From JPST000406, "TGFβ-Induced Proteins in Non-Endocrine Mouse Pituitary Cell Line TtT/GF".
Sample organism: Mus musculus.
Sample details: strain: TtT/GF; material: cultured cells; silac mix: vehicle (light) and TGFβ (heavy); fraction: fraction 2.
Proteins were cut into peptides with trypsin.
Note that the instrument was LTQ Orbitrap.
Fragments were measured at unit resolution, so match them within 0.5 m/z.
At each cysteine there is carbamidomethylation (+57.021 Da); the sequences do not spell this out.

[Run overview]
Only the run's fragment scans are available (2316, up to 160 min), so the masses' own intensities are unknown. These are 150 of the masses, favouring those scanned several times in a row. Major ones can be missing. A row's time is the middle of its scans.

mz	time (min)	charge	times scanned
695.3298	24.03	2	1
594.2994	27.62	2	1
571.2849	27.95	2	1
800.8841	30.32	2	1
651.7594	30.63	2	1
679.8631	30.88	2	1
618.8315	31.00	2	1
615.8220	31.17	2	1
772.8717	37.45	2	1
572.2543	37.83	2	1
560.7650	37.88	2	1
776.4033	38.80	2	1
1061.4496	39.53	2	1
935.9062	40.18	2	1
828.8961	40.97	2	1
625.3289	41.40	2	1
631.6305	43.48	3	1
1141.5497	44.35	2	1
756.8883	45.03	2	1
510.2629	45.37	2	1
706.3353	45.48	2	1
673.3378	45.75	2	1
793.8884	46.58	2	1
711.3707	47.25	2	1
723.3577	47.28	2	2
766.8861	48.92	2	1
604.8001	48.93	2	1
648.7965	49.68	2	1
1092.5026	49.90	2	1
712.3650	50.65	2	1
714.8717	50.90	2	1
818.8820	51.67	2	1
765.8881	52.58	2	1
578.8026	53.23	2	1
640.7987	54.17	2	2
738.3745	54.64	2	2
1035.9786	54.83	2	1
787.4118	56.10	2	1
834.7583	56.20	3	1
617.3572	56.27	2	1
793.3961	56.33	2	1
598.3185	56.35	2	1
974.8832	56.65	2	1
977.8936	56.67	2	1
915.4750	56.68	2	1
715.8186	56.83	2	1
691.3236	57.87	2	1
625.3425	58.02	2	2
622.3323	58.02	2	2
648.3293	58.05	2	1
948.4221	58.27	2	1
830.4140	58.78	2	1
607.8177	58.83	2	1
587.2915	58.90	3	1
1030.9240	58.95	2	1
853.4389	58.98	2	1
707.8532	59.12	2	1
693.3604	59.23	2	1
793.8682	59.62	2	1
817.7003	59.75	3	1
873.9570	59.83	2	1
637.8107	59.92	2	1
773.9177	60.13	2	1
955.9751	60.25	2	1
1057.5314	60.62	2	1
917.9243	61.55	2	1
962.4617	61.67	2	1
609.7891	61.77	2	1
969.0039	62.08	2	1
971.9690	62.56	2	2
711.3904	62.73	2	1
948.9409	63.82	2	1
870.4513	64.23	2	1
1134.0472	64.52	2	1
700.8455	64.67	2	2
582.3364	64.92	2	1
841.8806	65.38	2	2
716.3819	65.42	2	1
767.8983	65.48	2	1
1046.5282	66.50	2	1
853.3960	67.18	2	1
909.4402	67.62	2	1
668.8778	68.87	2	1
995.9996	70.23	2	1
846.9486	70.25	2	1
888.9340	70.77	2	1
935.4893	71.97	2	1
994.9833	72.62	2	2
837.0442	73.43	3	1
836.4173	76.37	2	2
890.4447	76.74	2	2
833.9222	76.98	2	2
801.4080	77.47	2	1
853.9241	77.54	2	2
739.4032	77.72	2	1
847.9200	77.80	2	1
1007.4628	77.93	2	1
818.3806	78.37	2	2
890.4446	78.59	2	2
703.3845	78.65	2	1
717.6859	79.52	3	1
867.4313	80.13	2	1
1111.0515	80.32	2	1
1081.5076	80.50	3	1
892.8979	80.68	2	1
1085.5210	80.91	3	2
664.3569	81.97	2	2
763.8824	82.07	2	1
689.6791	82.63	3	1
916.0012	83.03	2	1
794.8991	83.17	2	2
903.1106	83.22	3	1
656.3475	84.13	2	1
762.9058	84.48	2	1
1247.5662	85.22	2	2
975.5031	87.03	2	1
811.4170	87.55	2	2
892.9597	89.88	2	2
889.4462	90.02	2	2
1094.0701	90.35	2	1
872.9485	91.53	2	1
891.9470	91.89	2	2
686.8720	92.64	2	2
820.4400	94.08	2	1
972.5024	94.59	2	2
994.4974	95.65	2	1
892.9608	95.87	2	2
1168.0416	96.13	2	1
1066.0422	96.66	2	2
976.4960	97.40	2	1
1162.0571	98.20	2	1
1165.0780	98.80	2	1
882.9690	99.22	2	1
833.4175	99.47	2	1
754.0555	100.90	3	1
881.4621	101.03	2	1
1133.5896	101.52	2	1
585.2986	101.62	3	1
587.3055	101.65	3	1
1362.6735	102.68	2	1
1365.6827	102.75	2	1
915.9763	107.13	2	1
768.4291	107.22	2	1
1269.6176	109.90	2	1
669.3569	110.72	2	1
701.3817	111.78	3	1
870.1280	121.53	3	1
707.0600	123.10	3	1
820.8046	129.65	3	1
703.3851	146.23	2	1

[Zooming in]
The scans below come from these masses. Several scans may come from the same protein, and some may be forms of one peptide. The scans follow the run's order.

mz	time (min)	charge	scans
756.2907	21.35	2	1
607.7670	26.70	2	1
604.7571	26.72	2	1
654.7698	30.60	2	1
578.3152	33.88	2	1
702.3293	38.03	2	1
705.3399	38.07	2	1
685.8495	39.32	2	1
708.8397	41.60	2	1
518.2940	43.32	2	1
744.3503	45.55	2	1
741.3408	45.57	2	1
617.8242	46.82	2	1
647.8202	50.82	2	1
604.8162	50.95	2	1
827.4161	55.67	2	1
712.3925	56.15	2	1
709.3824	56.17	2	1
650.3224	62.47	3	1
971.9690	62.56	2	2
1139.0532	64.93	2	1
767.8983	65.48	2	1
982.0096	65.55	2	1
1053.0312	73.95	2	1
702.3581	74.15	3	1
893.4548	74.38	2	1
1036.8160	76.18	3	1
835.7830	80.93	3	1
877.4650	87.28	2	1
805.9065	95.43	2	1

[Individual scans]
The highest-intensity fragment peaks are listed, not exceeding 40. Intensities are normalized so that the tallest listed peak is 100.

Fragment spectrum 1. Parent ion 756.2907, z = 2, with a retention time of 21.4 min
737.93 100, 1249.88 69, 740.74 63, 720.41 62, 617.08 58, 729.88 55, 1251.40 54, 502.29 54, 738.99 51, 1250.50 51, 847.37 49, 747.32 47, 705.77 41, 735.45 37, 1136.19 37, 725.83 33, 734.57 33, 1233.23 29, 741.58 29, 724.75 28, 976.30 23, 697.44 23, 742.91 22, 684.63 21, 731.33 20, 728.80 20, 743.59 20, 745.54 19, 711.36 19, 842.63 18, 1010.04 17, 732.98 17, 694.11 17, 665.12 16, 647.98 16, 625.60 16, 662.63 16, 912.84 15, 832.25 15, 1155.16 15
Explained peaks: y5 at 617.08; y4 at 502.29; y10 at 1250.50; y7 at 847.37; parent-H2O^2+ at 747.32; y11^2+ at 705.77; y9 at 1136.19; y8 at 976.30; b8 at 1010.04; b5 at 665.12; b5-NH3 at 647.98; y10^2+ at 625.60
Sequence: TCNCETEDYGEK(+6.02)
Assignment confidence: 99%
Lower-ranked matches: none found
From: Heterogeneous nuclear ribonucleoprotein U (Hnrnpu, Q8VEK3)

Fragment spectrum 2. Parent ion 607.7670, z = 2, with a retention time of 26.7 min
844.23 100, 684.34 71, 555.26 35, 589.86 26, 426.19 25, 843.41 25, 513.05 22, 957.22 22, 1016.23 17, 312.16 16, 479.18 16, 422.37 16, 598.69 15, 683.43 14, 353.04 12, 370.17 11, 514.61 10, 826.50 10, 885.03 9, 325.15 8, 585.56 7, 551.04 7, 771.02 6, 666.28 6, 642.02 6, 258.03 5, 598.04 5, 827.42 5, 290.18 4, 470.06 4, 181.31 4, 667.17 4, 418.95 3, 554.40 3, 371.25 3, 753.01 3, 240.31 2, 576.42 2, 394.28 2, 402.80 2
Explained peaks: y6 at 844.23; y5 at 684.34; y4 at 555.26; y3 at 426.19; y2 at 312.16; y7^2+ at 479.18; parent-H2O^2+ at 598.69; b4-H2O at 353.04; y8^2+ at 514.61; y5-H2O at 666.28; b3 at 258.03; y1 at 181.31
Sequence: EGALCEENMR(+6.02)
Assignment confidence: 99%
Lower-ranked matches: none found
From: Elongation factor 2 (Eef2, P58252)

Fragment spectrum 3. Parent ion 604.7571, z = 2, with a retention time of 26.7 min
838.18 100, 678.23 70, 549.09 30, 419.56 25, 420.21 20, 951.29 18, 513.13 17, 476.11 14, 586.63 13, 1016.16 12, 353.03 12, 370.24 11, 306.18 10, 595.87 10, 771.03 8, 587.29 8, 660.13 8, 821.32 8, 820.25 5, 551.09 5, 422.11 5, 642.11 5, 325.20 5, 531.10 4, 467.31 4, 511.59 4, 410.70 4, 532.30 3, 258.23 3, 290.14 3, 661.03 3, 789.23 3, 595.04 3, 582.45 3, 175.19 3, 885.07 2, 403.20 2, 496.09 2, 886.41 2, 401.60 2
Relative to scan 2, the neutral mass is about 6.02 Da lighter. Shifted by that mass: that scan's y1 to 175.19, y2 to 306.18, y3 to 420.21, y4 to 549.09, y5 to 678.23.
Explained peaks: y6 at 838.18; y5 at 678.23; y4 at 549.09; y6^2+ at 419.56; y3 at 420.21; y7 at 951.29; b5-H2O at 513.13; y7^2+ at 476.11; b9-H2O at 1016.16; b4-H2O at 353.03; y2 at 306.18; parent-H2O^2+ at 595.87; y6-NH3 at 821.32; y6-H2O at 820.25; b6-H2O at 642.11; y8^2+ at 511.59; b7 at 789.23; y1 at 175.19; y3-NH3 at 403.20
Sequence: EGALCEENMR
Assignment confidence: 99%
Lower-ranked matches: none found
From: Elongation factor 2 (Eef2, P58252)

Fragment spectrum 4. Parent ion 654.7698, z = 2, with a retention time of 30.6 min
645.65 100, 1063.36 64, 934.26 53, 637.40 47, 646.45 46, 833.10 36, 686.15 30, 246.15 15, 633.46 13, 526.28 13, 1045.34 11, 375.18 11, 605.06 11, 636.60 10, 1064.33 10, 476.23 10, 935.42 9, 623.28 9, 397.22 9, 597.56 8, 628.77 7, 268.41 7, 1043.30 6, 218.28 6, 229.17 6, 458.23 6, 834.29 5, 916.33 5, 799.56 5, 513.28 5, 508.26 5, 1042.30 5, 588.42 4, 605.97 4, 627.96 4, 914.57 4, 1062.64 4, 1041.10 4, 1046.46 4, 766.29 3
Explained peaks: parent-H2O^2+ at 645.65; y8 at 1063.36; y7 at 934.26; y5 at 686.15; b2 at 246.15; y4 at 526.28; b3 at 375.18; y8 iso1 at 1064.33; b4 at 476.23; y7 iso1 at 935.42; b5 at 623.28; y3 at 397.22; b2-NH3 at 229.17; b4-H2O at 458.23; y7-H2O at 916.33; y4-H2O at 508.26; b6-NH3 at 766.29
Sequence: NMETFCEESR(+6.02)
Assignment confidence: 99%
Lower-ranked matches: none found
From: Leucine--tRNA ligase, cytoplasmic (Lars1, Q8BMJ2)

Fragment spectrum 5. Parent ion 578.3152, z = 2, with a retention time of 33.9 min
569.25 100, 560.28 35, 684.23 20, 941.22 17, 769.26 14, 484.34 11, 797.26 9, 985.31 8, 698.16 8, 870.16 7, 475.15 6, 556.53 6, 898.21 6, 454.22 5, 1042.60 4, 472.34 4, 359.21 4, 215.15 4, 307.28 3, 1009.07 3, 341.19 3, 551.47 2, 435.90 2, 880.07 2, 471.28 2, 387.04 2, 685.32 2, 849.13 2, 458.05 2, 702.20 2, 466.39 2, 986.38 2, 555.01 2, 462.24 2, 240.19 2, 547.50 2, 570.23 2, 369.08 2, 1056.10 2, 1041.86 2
Explained peaks: y6 or b7-H2O at 684.23; y9-H2O^2+ at 484.34; y7 at 797.26; y9 at 985.31; y10 at 1042.60; b5 at 472.34; b4 at 359.21; b4-H2O at 341.19; y9 iso1 at 986.38
Sequence: IGSTIDDTISK(+6.02)
Assignment confidence: 99%
Lower-ranked matches: none found
From: Clathrin interactor 1 (Clint1, Q5SUH6)

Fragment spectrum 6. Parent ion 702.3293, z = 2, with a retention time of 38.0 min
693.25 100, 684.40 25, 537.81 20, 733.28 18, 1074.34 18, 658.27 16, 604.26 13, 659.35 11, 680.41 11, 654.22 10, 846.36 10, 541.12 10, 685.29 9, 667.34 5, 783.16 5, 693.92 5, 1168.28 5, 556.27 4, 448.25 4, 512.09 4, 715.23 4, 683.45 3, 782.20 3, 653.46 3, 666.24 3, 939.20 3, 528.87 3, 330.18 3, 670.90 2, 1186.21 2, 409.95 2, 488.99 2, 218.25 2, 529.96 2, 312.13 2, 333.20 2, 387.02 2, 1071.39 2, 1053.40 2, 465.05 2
Explained peaks: parent-H2O^2+ at 693.25; y10^2+ at 537.81; y7 at 733.28; y10 at 1074.34; y6 at 604.26; b7-NH3 at 654.22; y8 at 846.36; b6-NH3 at 541.12; b8-NH3 at 783.16; y4 at 448.25; y7-H2O at 715.23; b8-H2O at 782.20; y10-H2O^2+ at 528.87; b4 at 330.18; b4-H2O at 312.13; y3 at 333.20; b11 at 1071.39; b11-H2O at 1053.40
Sequence: QGGSPMIEGVDDAK
Assignment confidence: 99%
Lower-ranked matches: none found
From: Unconventional myosin-Va (Myo5a, Q99104)

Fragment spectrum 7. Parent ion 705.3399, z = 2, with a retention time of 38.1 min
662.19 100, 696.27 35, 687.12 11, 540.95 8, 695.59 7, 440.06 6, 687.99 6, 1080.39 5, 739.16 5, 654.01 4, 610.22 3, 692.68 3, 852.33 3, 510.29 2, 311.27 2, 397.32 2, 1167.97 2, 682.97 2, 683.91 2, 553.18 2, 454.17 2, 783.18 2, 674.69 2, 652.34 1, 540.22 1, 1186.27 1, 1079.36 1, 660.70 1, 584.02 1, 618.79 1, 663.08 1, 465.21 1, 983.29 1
Compared with scan 6, this peptide measures about 6.02 Da heavier. Shifted by that mass: scan 6's y4 to 454.17, y6 to 610.22, y7 to 739.16, y8 to 852.33, y10 to 1080.39.
Explained peaks: parent-H2O^2+ at 696.27; y10^2+ at 540.95; y10 at 1080.39; y7 at 739.16; y6 at 610.22; y8 at 852.33; y5 at 553.18; y4 at 454.17
Sequence: QGGSPMIEGVDDAK(+6.02)
Assignment confidence: 99%
Lower-ranked matches: none found
From: Unconventional myosin-Va (Myo5a, Q99104)

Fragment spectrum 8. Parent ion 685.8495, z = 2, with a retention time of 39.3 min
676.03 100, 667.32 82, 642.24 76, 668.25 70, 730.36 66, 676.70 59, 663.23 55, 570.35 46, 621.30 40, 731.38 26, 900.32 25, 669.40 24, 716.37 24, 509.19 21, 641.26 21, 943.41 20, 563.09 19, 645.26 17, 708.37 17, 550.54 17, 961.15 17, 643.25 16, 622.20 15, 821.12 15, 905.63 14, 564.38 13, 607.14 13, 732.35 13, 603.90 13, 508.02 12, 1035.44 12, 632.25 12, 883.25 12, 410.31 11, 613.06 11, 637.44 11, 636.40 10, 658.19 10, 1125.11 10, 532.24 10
Explained peaks: parent-H2O^2+ at 676.70; b5 at 663.23; y10^2+ at 621.30; b6-H2O at 716.37; y4 at 509.19; b8-H2O at 943.41; b5-H2O at 645.26; y6 at 708.37; y3 at 410.31; y5 at 637.44; b4-H2O at 532.24
Sequence: EEYQLAQVEQK(+6.02)
Assignment confidence: 99%
Lower-ranked matches: none found
From: Nucleolar RNA helicase 2 (Ddx21, Q9JIK5)

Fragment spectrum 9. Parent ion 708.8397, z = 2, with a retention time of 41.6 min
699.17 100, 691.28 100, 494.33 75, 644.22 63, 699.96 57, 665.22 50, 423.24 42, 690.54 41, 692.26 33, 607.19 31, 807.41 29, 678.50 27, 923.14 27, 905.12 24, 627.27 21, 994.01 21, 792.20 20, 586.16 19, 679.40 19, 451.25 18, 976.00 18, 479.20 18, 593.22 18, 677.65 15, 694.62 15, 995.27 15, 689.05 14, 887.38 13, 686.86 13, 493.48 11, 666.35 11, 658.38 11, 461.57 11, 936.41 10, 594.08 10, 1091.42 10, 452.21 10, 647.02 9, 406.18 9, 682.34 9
Explained peaks: y4 at 494.33; y11^2+ at 644.22; y3 at 423.24; y5 at 607.19; y7 at 807.41; y6 at 678.50; b7-H2O at 792.20; y8 at 936.41; b10-NH3 at 1091.42; y3-NH3 at 406.18
Sequence: ETSYEEALANQR(+6.02)
Assignment confidence: 99%
Lower-ranked matches: none found
From: Ribosome-binding protein 1 (Rrbp1, Q99PL5)

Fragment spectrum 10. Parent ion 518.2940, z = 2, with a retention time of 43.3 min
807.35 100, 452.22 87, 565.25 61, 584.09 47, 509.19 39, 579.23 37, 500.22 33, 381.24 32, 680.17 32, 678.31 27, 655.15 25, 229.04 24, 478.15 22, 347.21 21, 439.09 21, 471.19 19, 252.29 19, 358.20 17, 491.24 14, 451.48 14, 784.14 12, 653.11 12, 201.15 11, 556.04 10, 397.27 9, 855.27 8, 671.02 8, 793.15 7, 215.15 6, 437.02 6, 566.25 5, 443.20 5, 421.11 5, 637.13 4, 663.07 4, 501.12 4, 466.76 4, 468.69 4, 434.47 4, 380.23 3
Explained peaks: y7 at 807.35; y4 at 452.22; y5 at 565.25; b5 at 584.09; parent-H2O^2+ at 509.19; y3 at 381.24; y6 at 678.31; b6 at 655.15; b2 at 229.04; b4 at 471.19; y2 at 252.29; b3 at 358.20; b7 at 784.14; a2 at 201.15; b8 at 855.27; a4 at 443.20; b6-H2O at 637.13; y8^2+ at 468.69
Sequence: VEELLAEAR(+6.02)
Assignment confidence: 99%
Lower-ranked matches: none found
From: Galactokinase (Galk1, Q9R0N0)

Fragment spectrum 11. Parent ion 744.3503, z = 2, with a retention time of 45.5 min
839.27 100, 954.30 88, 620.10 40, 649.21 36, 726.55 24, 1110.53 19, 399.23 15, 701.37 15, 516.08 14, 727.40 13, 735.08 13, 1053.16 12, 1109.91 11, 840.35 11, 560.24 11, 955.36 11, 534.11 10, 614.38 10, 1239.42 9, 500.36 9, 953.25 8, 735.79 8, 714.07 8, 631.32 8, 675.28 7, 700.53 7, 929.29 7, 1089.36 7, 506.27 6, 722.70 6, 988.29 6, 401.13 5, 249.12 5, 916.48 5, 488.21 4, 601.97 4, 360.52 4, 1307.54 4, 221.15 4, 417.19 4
Explained peaks: y7 at 839.27; y8 at 954.30; y11^2+ at 620.10; b6 at 649.21; y10 at 1110.53; y3 at 399.23; b5-H2O at 516.08; parent-H2O^2+ at 735.08; y9 at 1053.16; y7 iso1 at 840.35; y8 iso1 at 955.36; b5 at 534.11; y5 at 614.38; y11 at 1239.42; y4 at 500.36; b6-H2O at 631.32; b10 at 1089.36; a5 at 506.27; b9 at 988.29; b2 at 249.12; b12 at 1307.54; a2 at 221.15; b4-H2O at 417.19
Sequence: TFEGVDPQNTSMR(+6.02)
Assignment confidence: 99%
Lower-ranked matches: none found
From: Rab GDP dissociation inhibitor alpha (Gdi1, P50396)

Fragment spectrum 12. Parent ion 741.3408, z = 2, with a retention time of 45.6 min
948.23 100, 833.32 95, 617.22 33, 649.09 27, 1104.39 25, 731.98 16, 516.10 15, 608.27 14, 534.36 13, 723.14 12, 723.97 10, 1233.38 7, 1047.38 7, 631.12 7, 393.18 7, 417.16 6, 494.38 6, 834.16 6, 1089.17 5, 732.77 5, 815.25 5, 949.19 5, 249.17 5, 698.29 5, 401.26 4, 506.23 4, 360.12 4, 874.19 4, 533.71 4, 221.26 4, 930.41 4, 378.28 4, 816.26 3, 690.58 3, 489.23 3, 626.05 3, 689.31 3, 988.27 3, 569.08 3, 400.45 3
Against scan 11, the neutral mass is about 6.02 Da lighter. Shared peaks include that scan's b2, b5, b6 and b9. Moved by the same mass: scan 11's y3 to 393.18, y4 to 494.38, y5 to 608.27, y7 to 833.32, y8 to 948.23.
Explained peaks: y8 at 948.23; y7 at 833.32; y11^2+ at 617.22; b6 at 649.09; y10 at 1104.39; parent-H2O^2+ at 731.98; b5-H2O at 516.10; y5 at 608.27; b5 at 534.36; y11 at 1233.38; y9 at 1047.38; b6-H2O at 631.12; y3 at 393.18; y4 at 494.38; y7 iso1 at 834.16; y7-H2O at 815.25; y8 iso1 at 949.19; b2 at 249.17; a5 at 506.23; b3-H2O at 360.12; b8 at 874.19; y8-H2O at 930.41; b3 at 378.28; b9 at 988.27
Sequence: TFEGVDPQNTSMR
Assignment confidence: 99%
Lower-ranked matches: none found
From: Rab GDP dissociation inhibitor alpha (Gdi1, P50396)

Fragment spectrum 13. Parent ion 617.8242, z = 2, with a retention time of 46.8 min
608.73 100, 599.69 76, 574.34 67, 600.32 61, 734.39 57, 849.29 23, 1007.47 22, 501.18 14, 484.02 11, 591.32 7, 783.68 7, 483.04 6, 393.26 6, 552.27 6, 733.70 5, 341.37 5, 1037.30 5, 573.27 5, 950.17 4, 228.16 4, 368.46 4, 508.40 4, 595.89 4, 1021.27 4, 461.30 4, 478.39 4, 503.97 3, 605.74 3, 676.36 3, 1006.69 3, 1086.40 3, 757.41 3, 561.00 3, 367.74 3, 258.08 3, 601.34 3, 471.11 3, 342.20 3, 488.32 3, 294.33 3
Explained peaks: parent-H2O^2+ at 608.73; y6 at 734.39; y7 at 849.29; y9 at 1007.47; b5 at 501.18; y3 at 393.26; b2 at 228.16; y4 at 508.40; y6^2+ at 367.74; y2 at 294.33
Sequence: LNGTDPEDVIR(+6.02)
Assignment confidence: 99%
Lower-ranked matches: none found
From: Myosin regulatory light chain 12B (Myl12b, Q3THE2) (or a close relative)

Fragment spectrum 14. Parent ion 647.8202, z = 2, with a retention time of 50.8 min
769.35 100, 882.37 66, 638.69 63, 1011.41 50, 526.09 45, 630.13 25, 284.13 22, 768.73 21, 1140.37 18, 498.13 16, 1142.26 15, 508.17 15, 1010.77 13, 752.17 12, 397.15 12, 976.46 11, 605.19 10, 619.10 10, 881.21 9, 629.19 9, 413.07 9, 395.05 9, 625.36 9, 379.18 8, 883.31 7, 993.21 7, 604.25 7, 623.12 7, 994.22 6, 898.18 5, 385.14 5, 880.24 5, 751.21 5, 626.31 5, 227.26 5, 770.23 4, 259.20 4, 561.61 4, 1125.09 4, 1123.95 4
Explained peaks: y6 at 769.35; y7 at 882.37; parent-H2O^2+ at 638.69; y8 at 1011.41; y4 or b5 at 526.09; y2 or b3 at 284.13; y9 at 1140.37; a5 at 498.13; b10 at 1142.26; b5-H2O or y4-H2O at 508.17; b7-NH3 or y6-NH3 at 752.17; y3 at 397.15; y10^2+ at 619.10; b8-NH3 at 881.21; b4 at 413.07; b4-H2O at 395.05; y3-H2O at 379.18; y7 iso1 at 883.31; b6-NH3 at 623.12; b8 at 898.18; b8-H2O at 880.24; y6 iso1 at 770.23
Sequence: GPEEINEELMK(+6.02)
Assignment confidence: 99%
Lower-ranked matches: none found
From: Cytosolic phospholipase A2 (Pla2g4a, P47713)

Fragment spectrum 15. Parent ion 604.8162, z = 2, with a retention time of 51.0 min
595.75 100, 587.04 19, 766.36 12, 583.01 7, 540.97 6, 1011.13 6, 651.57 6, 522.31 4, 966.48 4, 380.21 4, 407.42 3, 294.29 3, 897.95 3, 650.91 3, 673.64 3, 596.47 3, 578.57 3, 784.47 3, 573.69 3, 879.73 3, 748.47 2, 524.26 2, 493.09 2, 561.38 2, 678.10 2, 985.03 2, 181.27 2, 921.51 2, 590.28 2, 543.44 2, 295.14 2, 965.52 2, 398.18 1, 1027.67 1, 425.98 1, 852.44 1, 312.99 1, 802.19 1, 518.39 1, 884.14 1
Explained peaks: parent-H2O^2+ at 595.75; y6 at 766.36; y9^2+ at 540.97; y5 at 651.57; y4 at 522.31; y8 at 966.48; y3 at 407.42; y2 at 294.29; b7-H2O at 784.47; y6-H2O at 748.47
Sequence: QNSLDEDLIR(+6.02)
Assignment confidence: 99%
Lower-ranked matches: none found
From: Ubiquitin-like modifier-activating enzyme 1 (Uba1, Q02053)

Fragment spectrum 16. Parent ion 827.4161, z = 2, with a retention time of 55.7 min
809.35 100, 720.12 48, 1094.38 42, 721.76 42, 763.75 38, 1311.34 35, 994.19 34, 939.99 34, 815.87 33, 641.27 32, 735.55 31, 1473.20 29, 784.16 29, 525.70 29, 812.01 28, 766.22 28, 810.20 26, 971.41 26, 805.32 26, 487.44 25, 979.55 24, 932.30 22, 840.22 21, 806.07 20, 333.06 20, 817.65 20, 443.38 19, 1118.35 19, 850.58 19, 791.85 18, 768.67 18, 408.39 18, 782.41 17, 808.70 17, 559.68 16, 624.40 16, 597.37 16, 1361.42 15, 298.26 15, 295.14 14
Explained peaks: y12^2+ at 720.12; y9 at 1094.38; b9-H2O at 971.41; y8 at 979.55; b8 at 932.30; b10 at 1118.35; y3 at 408.39; b3-H2O at 298.26; y2 at 295.14
Sequence: TITMLDEQGEQLNR(+6.02)
Assignment confidence: 99%
Lower-ranked matches: none found
From: Synaptosomal-associated protein 23 (Snap23, O09044)

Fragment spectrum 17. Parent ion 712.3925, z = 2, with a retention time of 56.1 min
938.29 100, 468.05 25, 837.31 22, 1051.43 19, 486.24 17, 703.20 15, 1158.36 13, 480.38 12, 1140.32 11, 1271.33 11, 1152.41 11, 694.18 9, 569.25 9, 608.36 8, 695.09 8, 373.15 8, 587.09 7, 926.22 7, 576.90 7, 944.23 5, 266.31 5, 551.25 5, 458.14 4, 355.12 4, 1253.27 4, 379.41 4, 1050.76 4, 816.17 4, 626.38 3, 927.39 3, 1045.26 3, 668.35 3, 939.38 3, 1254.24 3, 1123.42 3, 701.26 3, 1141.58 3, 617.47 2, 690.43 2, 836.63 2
Explained peaks: y9 at 938.29; b5-H2O at 468.05; y8 at 837.31; y10 at 1051.43; b5 at 486.24; parent-H2O^2+ at 703.20; b12 at 1158.36; y4 at 480.38; b12-H2O at 1140.32; b13 at 1271.33; y11 at 1152.41; b6-H2O at 569.25; y6 at 608.36; b4 at 373.15; b6 at 587.09; b10-H2O at 926.22; y11^2+ at 576.90; b10 at 944.23; y5 at 551.25; a5 at 458.14; b4-H2O at 355.12; b8 at 816.17; y12^2+ at 626.38; b11 at 1045.26; y9 iso1 at 939.38; b7 at 701.26
Sequence: GDVTITNDGATILK(+6.02)
Assignment confidence: 99%
Lower-ranked matches: none found
From: T-complex protein 1 subunit alpha (Tcp1, P11983) (or a close relative)

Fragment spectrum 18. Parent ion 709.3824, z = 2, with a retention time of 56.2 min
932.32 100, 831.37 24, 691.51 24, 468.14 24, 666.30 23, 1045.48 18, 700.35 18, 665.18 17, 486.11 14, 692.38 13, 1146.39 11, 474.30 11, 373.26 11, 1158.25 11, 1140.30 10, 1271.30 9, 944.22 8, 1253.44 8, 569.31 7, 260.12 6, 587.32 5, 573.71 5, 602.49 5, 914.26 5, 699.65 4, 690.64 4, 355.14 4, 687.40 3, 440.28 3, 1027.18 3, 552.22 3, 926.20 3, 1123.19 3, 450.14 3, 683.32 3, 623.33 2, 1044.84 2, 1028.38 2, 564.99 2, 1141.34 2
Against scan 17, this peptide measures about 6.02 Da lighter. Recurring here: scan 17's b5, b6, b10 and b12. Shifted by that mass: scan 17's y4 to 474.30, y6 to 602.49, y8 to 831.37, y9 to 932.32, y11 to 1146.39.
Explained peaks: y9 at 932.32; y8 at 831.37; b5-H2O at 468.14; y10 or b11 at 1045.48; b5 at 486.11; y11 at 1146.39; y4 at 474.30; y3 at 373.26; b12 at 1158.25; b12-H2O at 1140.30; b10 at 944.22; b13-H2O at 1253.44; b6-H2O at 569.31; y2 at 260.12; b6 at 587.32; y11^2+ at 573.71; y6 at 602.49; b10-H2O at 926.20; b7-H2O at 683.32; y12^2+ at 623.33
Sequence: GDVTITNDGATILK
Assignment confidence: 99%
Lower-ranked matches: none found
From: T-complex protein 1 subunit alpha (Tcp1, P11983) (or a close relative)

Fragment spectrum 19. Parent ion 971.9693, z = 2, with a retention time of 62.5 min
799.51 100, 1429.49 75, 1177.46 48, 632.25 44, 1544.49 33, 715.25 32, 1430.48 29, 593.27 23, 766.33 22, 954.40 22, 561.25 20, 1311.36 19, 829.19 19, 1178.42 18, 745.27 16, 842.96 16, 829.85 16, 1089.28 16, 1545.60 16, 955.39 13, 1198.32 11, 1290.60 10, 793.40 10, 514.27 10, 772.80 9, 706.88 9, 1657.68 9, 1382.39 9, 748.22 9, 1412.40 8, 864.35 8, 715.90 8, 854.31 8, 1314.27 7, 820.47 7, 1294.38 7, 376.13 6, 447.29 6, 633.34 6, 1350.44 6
Explained peaks: y13 at 1429.49; y6 at 632.25; y14 at 1544.49; y13^2+ at 715.25; y13 iso1 at 1430.48; b5-H2O at 593.27; y5 at 561.25; b11 at 1311.36; y15^2+ at 829.19; y7 at 745.27; y10 at 1089.28; y14 iso1 at 1545.60; b10 at 1198.32; b4 at 514.27; y14^2+ at 772.80; y15 at 1657.68; b12 at 1382.39; y13-NH3 at 1412.40; b7 at 854.31; y12-H2O at 1314.27; y15-H2O^2+ at 820.47; b11-NH3 at 1294.38; y3 at 376.13; y4 at 447.29; y6 iso1 at 633.34
Sequence: VWLDPNETNEIANANSR
Assignment confidence: 99%
Lower-ranked matches: none found
From: Large ribosomal subunit protein eL19 (Rpl19, P84099)

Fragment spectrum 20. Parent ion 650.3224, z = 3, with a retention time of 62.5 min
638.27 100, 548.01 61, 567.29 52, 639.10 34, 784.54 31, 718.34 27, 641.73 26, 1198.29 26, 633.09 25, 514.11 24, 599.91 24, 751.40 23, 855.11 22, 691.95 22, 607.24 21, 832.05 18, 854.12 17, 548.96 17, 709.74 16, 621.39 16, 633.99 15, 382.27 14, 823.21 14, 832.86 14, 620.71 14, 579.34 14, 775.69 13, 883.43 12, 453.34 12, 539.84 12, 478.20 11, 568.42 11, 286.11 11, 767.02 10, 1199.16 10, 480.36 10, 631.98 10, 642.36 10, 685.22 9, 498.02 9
Compared with scan 19, this peptide measures about 6.02 Da heavier. The peaks in common include that scan's b4 and b10. Shifted by that mass: that scan's y3 to 382.27, y4 to 453.34, y5 to 567.29, y6 to 638.27, y7 to 751.40.
Explained peaks: y6 at 638.27; y10^2+ at 548.01; y5 at 567.29; y6 iso1 at 639.10; b14^2+ at 784.54; y13^2+ at 718.34; b10 at 1198.29; b4 at 514.11; b10^2+ at 599.91; y7 at 751.40; b12^2+ at 691.95; y3 at 382.27; y14^2+ or b14-H2O^2+ at 775.69; y4 at 453.34; b8^2+ at 478.20; y5 iso1 at 568.42; b2 at 286.11; y14-H2O^2+ at 767.02; b10 iso1 at 1199.16; y9^2+ at 498.02
Sequence: VWLDPNETNEIANANSR(+6.02)
Assignment confidence: 99%
Lower-ranked matches: none found
From: Large ribosomal subunit protein eL19 (Rpl19, P84099)

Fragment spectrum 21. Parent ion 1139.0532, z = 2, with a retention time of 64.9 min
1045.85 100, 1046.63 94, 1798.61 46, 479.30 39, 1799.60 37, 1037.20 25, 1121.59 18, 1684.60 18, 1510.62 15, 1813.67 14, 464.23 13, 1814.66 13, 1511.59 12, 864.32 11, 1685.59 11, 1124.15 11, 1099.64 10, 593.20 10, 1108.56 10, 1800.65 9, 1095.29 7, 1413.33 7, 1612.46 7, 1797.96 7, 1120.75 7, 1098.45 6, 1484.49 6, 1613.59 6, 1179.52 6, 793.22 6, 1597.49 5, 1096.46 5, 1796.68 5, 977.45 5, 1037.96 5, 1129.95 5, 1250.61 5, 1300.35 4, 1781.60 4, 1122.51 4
Explained peaks: y19^2+ at 1045.85; b17 at 1798.61; y4 at 479.30; b17 iso1 at 1799.60; y19-H2O^2+ at 1037.20; y16 at 1684.60; y14 at 1510.62; y17 at 1813.67; b4 at 464.23; y17 iso1 at 1814.66; y14 iso1 at 1511.59; y8 or b8 at 864.32; y16 iso1 at 1685.59; b5 at 593.20; y10 at 1108.56; b13 at 1413.33; b10 at 1098.45; b14 at 1484.49; y11 at 1179.52; y7 at 793.22; y15 at 1597.49; y17-NH3 at 1796.68; y9 at 977.45; parent-H2O^2+ at 1129.95; y12 at 1250.61; b12 at 1300.35; b17-NH3 at 1781.60
Sequence: ADR(+6.02)DESSPYAAMLAAQDVAQR(+6.02)
Assignment confidence: 99%
Lower-ranked matches: none found
From: Small ribosomal subunit protein uS11 (Rps14, P62264)

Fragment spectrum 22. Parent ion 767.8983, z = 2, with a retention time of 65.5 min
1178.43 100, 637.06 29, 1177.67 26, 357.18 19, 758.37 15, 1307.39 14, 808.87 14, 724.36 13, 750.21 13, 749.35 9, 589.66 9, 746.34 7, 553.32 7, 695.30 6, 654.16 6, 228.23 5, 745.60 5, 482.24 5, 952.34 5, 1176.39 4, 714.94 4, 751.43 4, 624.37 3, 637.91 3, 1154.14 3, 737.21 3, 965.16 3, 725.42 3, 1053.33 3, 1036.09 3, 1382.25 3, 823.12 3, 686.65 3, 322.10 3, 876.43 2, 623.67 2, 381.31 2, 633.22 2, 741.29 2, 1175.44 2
Explained peaks: y11 at 1178.43; b3 at 357.18; y12 at 1307.39; y8-NH3 at 749.35; y11^2+ at 589.66; y5 at 553.32; y7 at 695.30; b2 at 228.23; y4 at 482.24; y9 at 952.34; y6 at 624.37; b10 at 1053.33; y3 at 381.31; a6 at 741.29
Sequence: NLEPEWAAAATEVK(+6.02)
Assignment confidence: 99%
Lower-ranked matches: none found
From: Protein disulfide-isomerase A6 (Pdia6, Q922R8)

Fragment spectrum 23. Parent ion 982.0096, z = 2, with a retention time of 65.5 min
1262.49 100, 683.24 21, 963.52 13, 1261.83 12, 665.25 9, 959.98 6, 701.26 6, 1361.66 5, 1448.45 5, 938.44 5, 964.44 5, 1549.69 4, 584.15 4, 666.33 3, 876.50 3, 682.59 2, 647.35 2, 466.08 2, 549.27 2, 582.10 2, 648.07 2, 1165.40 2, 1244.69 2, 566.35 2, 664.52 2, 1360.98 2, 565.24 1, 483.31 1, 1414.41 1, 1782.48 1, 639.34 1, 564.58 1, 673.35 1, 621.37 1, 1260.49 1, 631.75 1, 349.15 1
Explained peaks: y12 at 1262.49; b8-H2O at 683.24; y9 at 963.52; b8 at 701.26; y13 at 1361.66; y14 at 1448.45; y9 iso1 at 964.44; y15 at 1549.69; b7-H2O at 584.15; y8 at 876.50; y6-NH3 at 647.35; y5 at 549.27
Sequence: GTGVVTSVPSDSPDDLAALR(+6.02)
Assignment confidence: 99%
Lower-ranked matches: none found
From: Leucine--tRNA ligase, cytoplasmic (Lars1, Q8BMJ2)

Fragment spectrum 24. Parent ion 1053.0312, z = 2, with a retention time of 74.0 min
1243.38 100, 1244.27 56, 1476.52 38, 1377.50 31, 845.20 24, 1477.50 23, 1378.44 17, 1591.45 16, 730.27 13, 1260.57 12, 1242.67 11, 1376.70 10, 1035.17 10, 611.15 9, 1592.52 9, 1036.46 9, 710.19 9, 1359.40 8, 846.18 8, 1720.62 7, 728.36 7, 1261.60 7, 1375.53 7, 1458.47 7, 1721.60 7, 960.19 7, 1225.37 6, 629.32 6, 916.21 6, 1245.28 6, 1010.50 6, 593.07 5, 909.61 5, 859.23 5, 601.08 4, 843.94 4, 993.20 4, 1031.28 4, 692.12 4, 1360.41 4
Explained peaks: y10 at 1243.38; y10 iso1 at 1244.27; y12 at 1476.52; y11 at 1377.50; y7 at 845.20; y12 iso1 at 1477.50; y11 iso1 at 1378.44; y13 at 1591.45; y6 at 730.27; b11 at 1260.57; b11-H2O at 1242.67; b6-H2O at 611.15; y13 iso1 at 1592.52; b7-H2O at 710.19; y11-H2O at 1359.40; y7 iso1 at 846.18; b15 at 1720.62; b7 at 728.36; b11 iso1 at 1261.60; b12 at 1375.53; y12-H2O at 1458.47; b15 iso1 at 1721.60; y8 at 960.19; y10-H2O at 1225.37; b6 at 629.32; y15^2+ at 909.61; y5 at 601.08; y14-H2O^2+ at 843.94
Sequence: SSILLDVK(+6.02)PWDDETDMTK(+6.02)
Assignment confidence: 99%
Lower-ranked matches: none found
From: Elongation factor 1-beta (Eef1b, O70251)

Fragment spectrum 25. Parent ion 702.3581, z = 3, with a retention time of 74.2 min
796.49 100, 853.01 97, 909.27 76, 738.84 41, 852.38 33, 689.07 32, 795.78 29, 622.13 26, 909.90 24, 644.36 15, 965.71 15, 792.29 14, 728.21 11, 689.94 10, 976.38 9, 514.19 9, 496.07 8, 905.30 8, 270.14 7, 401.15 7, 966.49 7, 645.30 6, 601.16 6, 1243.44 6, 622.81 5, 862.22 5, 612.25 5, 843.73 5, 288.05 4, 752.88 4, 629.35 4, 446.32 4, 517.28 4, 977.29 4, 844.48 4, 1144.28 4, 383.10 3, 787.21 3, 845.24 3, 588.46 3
The same neutral mass as scan 24, at another charge and at about the same time. Recurring here: scan 24's b6, b7, y5, y10 and y15^2+.
Explained peaks: y13^2+ at 796.49; y14^2+ at 853.01; y15^2+ at 909.27; y12^2+ at 738.84; y11^2+ at 689.07; y10^2+ at 622.13; y16^3+ at 644.36; y16^2+ at 965.71; b7 at 728.21; b5 at 514.19; b5-H2O at 496.07; b4 at 401.15; y5 at 601.16; y10 at 1243.44; b3 at 288.05; b13^2+ at 752.88; b6 at 629.35; b4-H2O at 383.10; y13-H2O^2+ at 787.21
Sequence: SSILLDVK(+6.02)PWDDETDMTK(+6.02)
Assignment confidence: 99%
Lower-ranked matches: none found
From: Elongation factor 1-beta (Eef1b, O70251)

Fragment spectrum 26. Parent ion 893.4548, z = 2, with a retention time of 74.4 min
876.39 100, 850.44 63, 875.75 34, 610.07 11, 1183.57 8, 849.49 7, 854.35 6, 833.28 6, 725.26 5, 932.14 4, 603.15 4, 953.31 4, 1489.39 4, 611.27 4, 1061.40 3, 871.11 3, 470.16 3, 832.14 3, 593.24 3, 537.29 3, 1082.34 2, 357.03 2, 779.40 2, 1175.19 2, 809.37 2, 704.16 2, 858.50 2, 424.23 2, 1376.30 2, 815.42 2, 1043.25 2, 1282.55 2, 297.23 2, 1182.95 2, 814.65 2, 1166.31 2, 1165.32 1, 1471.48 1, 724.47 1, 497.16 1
Explained peaks: y12 at 1183.57; y9 at 854.35; b8 at 833.28; y8 at 725.26; b9 at 932.14; b6 at 603.15; y10 at 953.31; b15 at 1489.39; b10 at 1061.40; y7-H2O at 593.24; y6-NH3 at 537.29; y11 at 1082.34; b11 at 1175.19; b7 at 704.16; y5 at 497.16
Sequence: GADFLVTEVENGGSLGSK(+6.02)
Assignment confidence: 99%
Lower-ranked matches: none found
From: Pyruvate kinase PKM (Pkm, P52480)

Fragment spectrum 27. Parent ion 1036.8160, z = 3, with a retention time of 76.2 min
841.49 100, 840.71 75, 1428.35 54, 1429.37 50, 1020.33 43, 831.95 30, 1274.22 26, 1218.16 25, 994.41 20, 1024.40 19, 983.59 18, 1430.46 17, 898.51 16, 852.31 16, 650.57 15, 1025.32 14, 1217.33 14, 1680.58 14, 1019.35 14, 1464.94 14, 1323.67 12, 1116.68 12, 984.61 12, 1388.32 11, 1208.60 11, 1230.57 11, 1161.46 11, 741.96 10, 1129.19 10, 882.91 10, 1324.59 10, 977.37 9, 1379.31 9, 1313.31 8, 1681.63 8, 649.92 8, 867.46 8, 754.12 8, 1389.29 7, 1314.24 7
Explained peaks: y15^2+ at 840.71; b12 at 1428.35; b12 iso1 at 1429.37; y15-H2O^2+ at 831.95; y23^2+ at 1274.22; y9 at 1024.40; y18^2+ at 983.59; y16^2+ at 898.51; y7 at 852.31; y9 iso1 at 1025.32; y22^2+ at 1217.33; y15 at 1680.58; b26^2+ at 1464.94; y24^2+ at 1323.67; y20^2+ at 1116.68; y25^2+ at 1388.32; y22-H2O^2+ at 1208.60; y10 at 1161.46; y13^2+ at 741.96; b20^2+ at 1129.19; y24^3+ at 882.91; b11 at 1313.31; y15 iso1 at 1681.63; b13-H2O^2+ at 754.12; b11 iso1 at 1314.24
Sequence: FWEVISDEHGIDPTGTYHGDSDLQLDR(+6.02)
Assignment confidence: 99%
Lower-ranked matches: none found
From: Tubulin beta-5 chain (Tubb5, P99024)

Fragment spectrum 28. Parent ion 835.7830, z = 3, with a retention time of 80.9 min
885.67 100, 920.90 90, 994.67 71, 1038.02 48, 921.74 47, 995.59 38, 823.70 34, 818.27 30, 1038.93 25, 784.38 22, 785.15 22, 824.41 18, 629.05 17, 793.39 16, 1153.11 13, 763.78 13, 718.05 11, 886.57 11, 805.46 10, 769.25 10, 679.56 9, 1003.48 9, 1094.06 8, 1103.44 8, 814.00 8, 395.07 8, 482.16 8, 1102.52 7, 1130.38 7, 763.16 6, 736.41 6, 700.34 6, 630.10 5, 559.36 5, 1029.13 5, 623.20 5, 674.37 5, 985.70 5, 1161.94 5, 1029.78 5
Explained peaks: y16^2+ at 885.67; y17^2+ at 920.90; y18^2+ at 994.67; y19^2+ at 1038.02; y14^2+ at 784.38; y21^2+ at 1153.11; y8-NH3 or b8-H2O at 805.46; y21^3+ at 769.25; y12^2+ at 679.56; b19-H2O^2+ at 1003.48; y20-NH3^2+ or y20-H2O^2+ at 1094.06; y4 at 482.16; y20^2+ at 1102.52; b11-H2O at 1130.38; b7 at 736.41; y19-H2O^2+ at 1029.13; y11^2+ at 623.20; y18-H2O^2+ at 985.70
Sequence: EATESFASDPILYR(+6.02)PVAVALDTK(+6.02)
Assignment confidence: 99%
Lower-ranked matches: none found
From: Pyruvate kinase PKM (Pkm, P52480)

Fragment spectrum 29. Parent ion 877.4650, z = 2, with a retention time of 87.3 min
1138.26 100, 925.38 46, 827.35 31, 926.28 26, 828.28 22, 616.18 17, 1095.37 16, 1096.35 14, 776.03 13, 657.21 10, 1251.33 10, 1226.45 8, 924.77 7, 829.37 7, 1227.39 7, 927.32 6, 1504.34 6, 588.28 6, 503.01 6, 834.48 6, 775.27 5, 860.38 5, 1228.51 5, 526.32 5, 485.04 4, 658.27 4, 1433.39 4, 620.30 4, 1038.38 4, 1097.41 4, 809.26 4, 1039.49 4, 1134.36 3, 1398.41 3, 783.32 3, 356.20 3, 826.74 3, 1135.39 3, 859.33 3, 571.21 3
Explained peaks: y10 at 1138.26; b5 at 616.18; y11 at 1251.33; b13 at 1504.34; a5 at 588.28; b4 at 503.01; b4-H2O at 485.04; b12 at 1433.39; y6 at 620.30; b9 at 1134.36; y12 at 1398.41; y7 at 783.32; b3 at 356.20; b9 iso1 at 1135.39
Sequence: LELFLPEEYPMAAPK(+6.02)
Assignment confidence: 99%
Lower-ranked matches: none found
From: Ubiquitin-conjugating enzyme E2 N (Ube2n, P61089)

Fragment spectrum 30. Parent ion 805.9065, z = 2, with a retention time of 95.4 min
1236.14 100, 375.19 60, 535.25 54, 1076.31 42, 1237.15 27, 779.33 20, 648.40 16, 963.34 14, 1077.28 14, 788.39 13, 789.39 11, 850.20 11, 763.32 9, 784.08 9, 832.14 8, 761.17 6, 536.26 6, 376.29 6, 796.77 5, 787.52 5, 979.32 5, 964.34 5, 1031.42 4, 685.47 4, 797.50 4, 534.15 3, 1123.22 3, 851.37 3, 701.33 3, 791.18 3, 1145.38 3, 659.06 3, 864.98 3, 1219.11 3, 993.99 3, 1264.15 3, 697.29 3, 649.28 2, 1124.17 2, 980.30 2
Explained peaks: b10 at 1236.14; y3 at 375.19; y4 at 535.25; b9 at 1076.31; b10 iso1 at 1237.15; y6 at 779.33; y5 at 648.40; b8 at 963.34; b9 iso1 at 1077.28; y7 at 850.20; b6 at 761.17; y4 iso1 at 536.26; y3 iso1 at 376.29; parent-H2O^2+ at 796.77; y8 at 979.32; b8 iso1 at 964.34; y7 iso1 at 851.37; y5 iso1 at 649.28; y8 iso1 at 980.30
Sequence: IEEFLEAMLCPPR(+6.02)
Assignment confidence: 99%
Lower-ranked matches: none found
From: Chloride intracellular channel protein 1 (Clic1, Q9Z1Q5)

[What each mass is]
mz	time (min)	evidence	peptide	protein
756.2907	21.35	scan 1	TCNCETEDYGEK(+6.02)	Hnrnpu
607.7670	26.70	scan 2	EGALCEENMR(+6.02)	Eef2
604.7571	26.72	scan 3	EGALCEENMR	Eef2
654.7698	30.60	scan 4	NMETFCEESR(+6.02)	Lars1
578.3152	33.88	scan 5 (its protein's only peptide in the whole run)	IGSTIDDTISK(+6.02)	Clint1 (rests on one peptide)
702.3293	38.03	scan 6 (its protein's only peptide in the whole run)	QGGSPMIEGVDDAK	Myo5a (rests on one peptide)
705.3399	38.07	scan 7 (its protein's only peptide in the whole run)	QGGSPMIEGVDDAK(+6.02)	Myo5a (rests on one peptide)
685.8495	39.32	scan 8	EEYQLAQVEQK(+6.02)	Ddx21
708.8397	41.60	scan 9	ETSYEEALANQR(+6.02)	Rrbp1
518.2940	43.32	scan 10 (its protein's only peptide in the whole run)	VEELLAEAR(+6.02)	Galk1 (rests on one peptide)
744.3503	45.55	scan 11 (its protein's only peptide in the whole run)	TFEGVDPQNTSMR(+6.02)	Gdi1 (rests on one peptide)
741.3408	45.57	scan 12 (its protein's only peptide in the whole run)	TFEGVDPQNTSMR	Gdi1 (rests on one peptide)
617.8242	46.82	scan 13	LNGTDPEDVIR(+6.02)	Myl12b (or a close relative)
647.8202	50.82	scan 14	GPEEINEELMK(+6.02)	Pla2g4a
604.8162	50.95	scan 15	QNSLDEDLIR(+6.02)	Uba1
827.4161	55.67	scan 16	TITMLDEQGEQLNR(+6.02)	Snap23
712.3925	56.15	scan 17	GDVTITNDGATILK(+6.02)	Tcp1 (or a close relative)
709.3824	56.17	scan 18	GDVTITNDGATILK	Tcp1 (or a close relative)
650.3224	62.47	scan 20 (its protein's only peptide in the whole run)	VWLDPNETNEIANANSR(+6.02)	Rpl19 (rests on one peptide)
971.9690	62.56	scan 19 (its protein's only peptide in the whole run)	VWLDPNETNEIANANSR	Rpl19 (rests on one peptide)
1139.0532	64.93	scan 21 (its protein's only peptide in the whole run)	ADR(+6.02)DESSPYAAMLAAQDVAQR(+6.02)	Rps14 (rests on one peptide)
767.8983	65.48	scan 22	NLEPEWAAAATEVK(+6.02)	Pdia6
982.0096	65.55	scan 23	GTGVVTSVPSDSPDDLAALR(+6.02)	Lars1
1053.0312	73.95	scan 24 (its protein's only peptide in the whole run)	SSILLDVK(+6.02)PWDDETDMTK(+6.02)	Eef1b (rests on one peptide)
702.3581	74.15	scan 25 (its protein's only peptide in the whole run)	SSILLDVK(+6.02)PWDDETDMTK(+6.02)	Eef1b (rests on one peptide)
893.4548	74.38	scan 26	GADFLVTEVENGGSLGSK(+6.02)	Pkm
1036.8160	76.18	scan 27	FWEVISDEHGIDPTGTYHGDSDLQLDR(+6.02)	Tubb5
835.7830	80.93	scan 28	EATESFASDPILYR(+6.02)PVAVALDTK(+6.02)	Pkm
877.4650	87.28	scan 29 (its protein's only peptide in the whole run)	LELFLPEEYPMAAPK(+6.02)	Ube2n (rests on one peptide)
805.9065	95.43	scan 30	IEEFLEAMLCPPR(+6.02)	Clic1

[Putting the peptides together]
- Scans 4 and 23: 2 peptides of Leucine--tRNA ligase, cytoplasmic (Lars1, Q8BMJ2). These scans cover residues 387-406 and 551-560 of its 1178 residues.
- Scans 26 and 28: 2 peptides of Pyruvate kinase PKM (Pkm, P52480). These scans cover residues 93-115 and 189-206 of its 531 residues.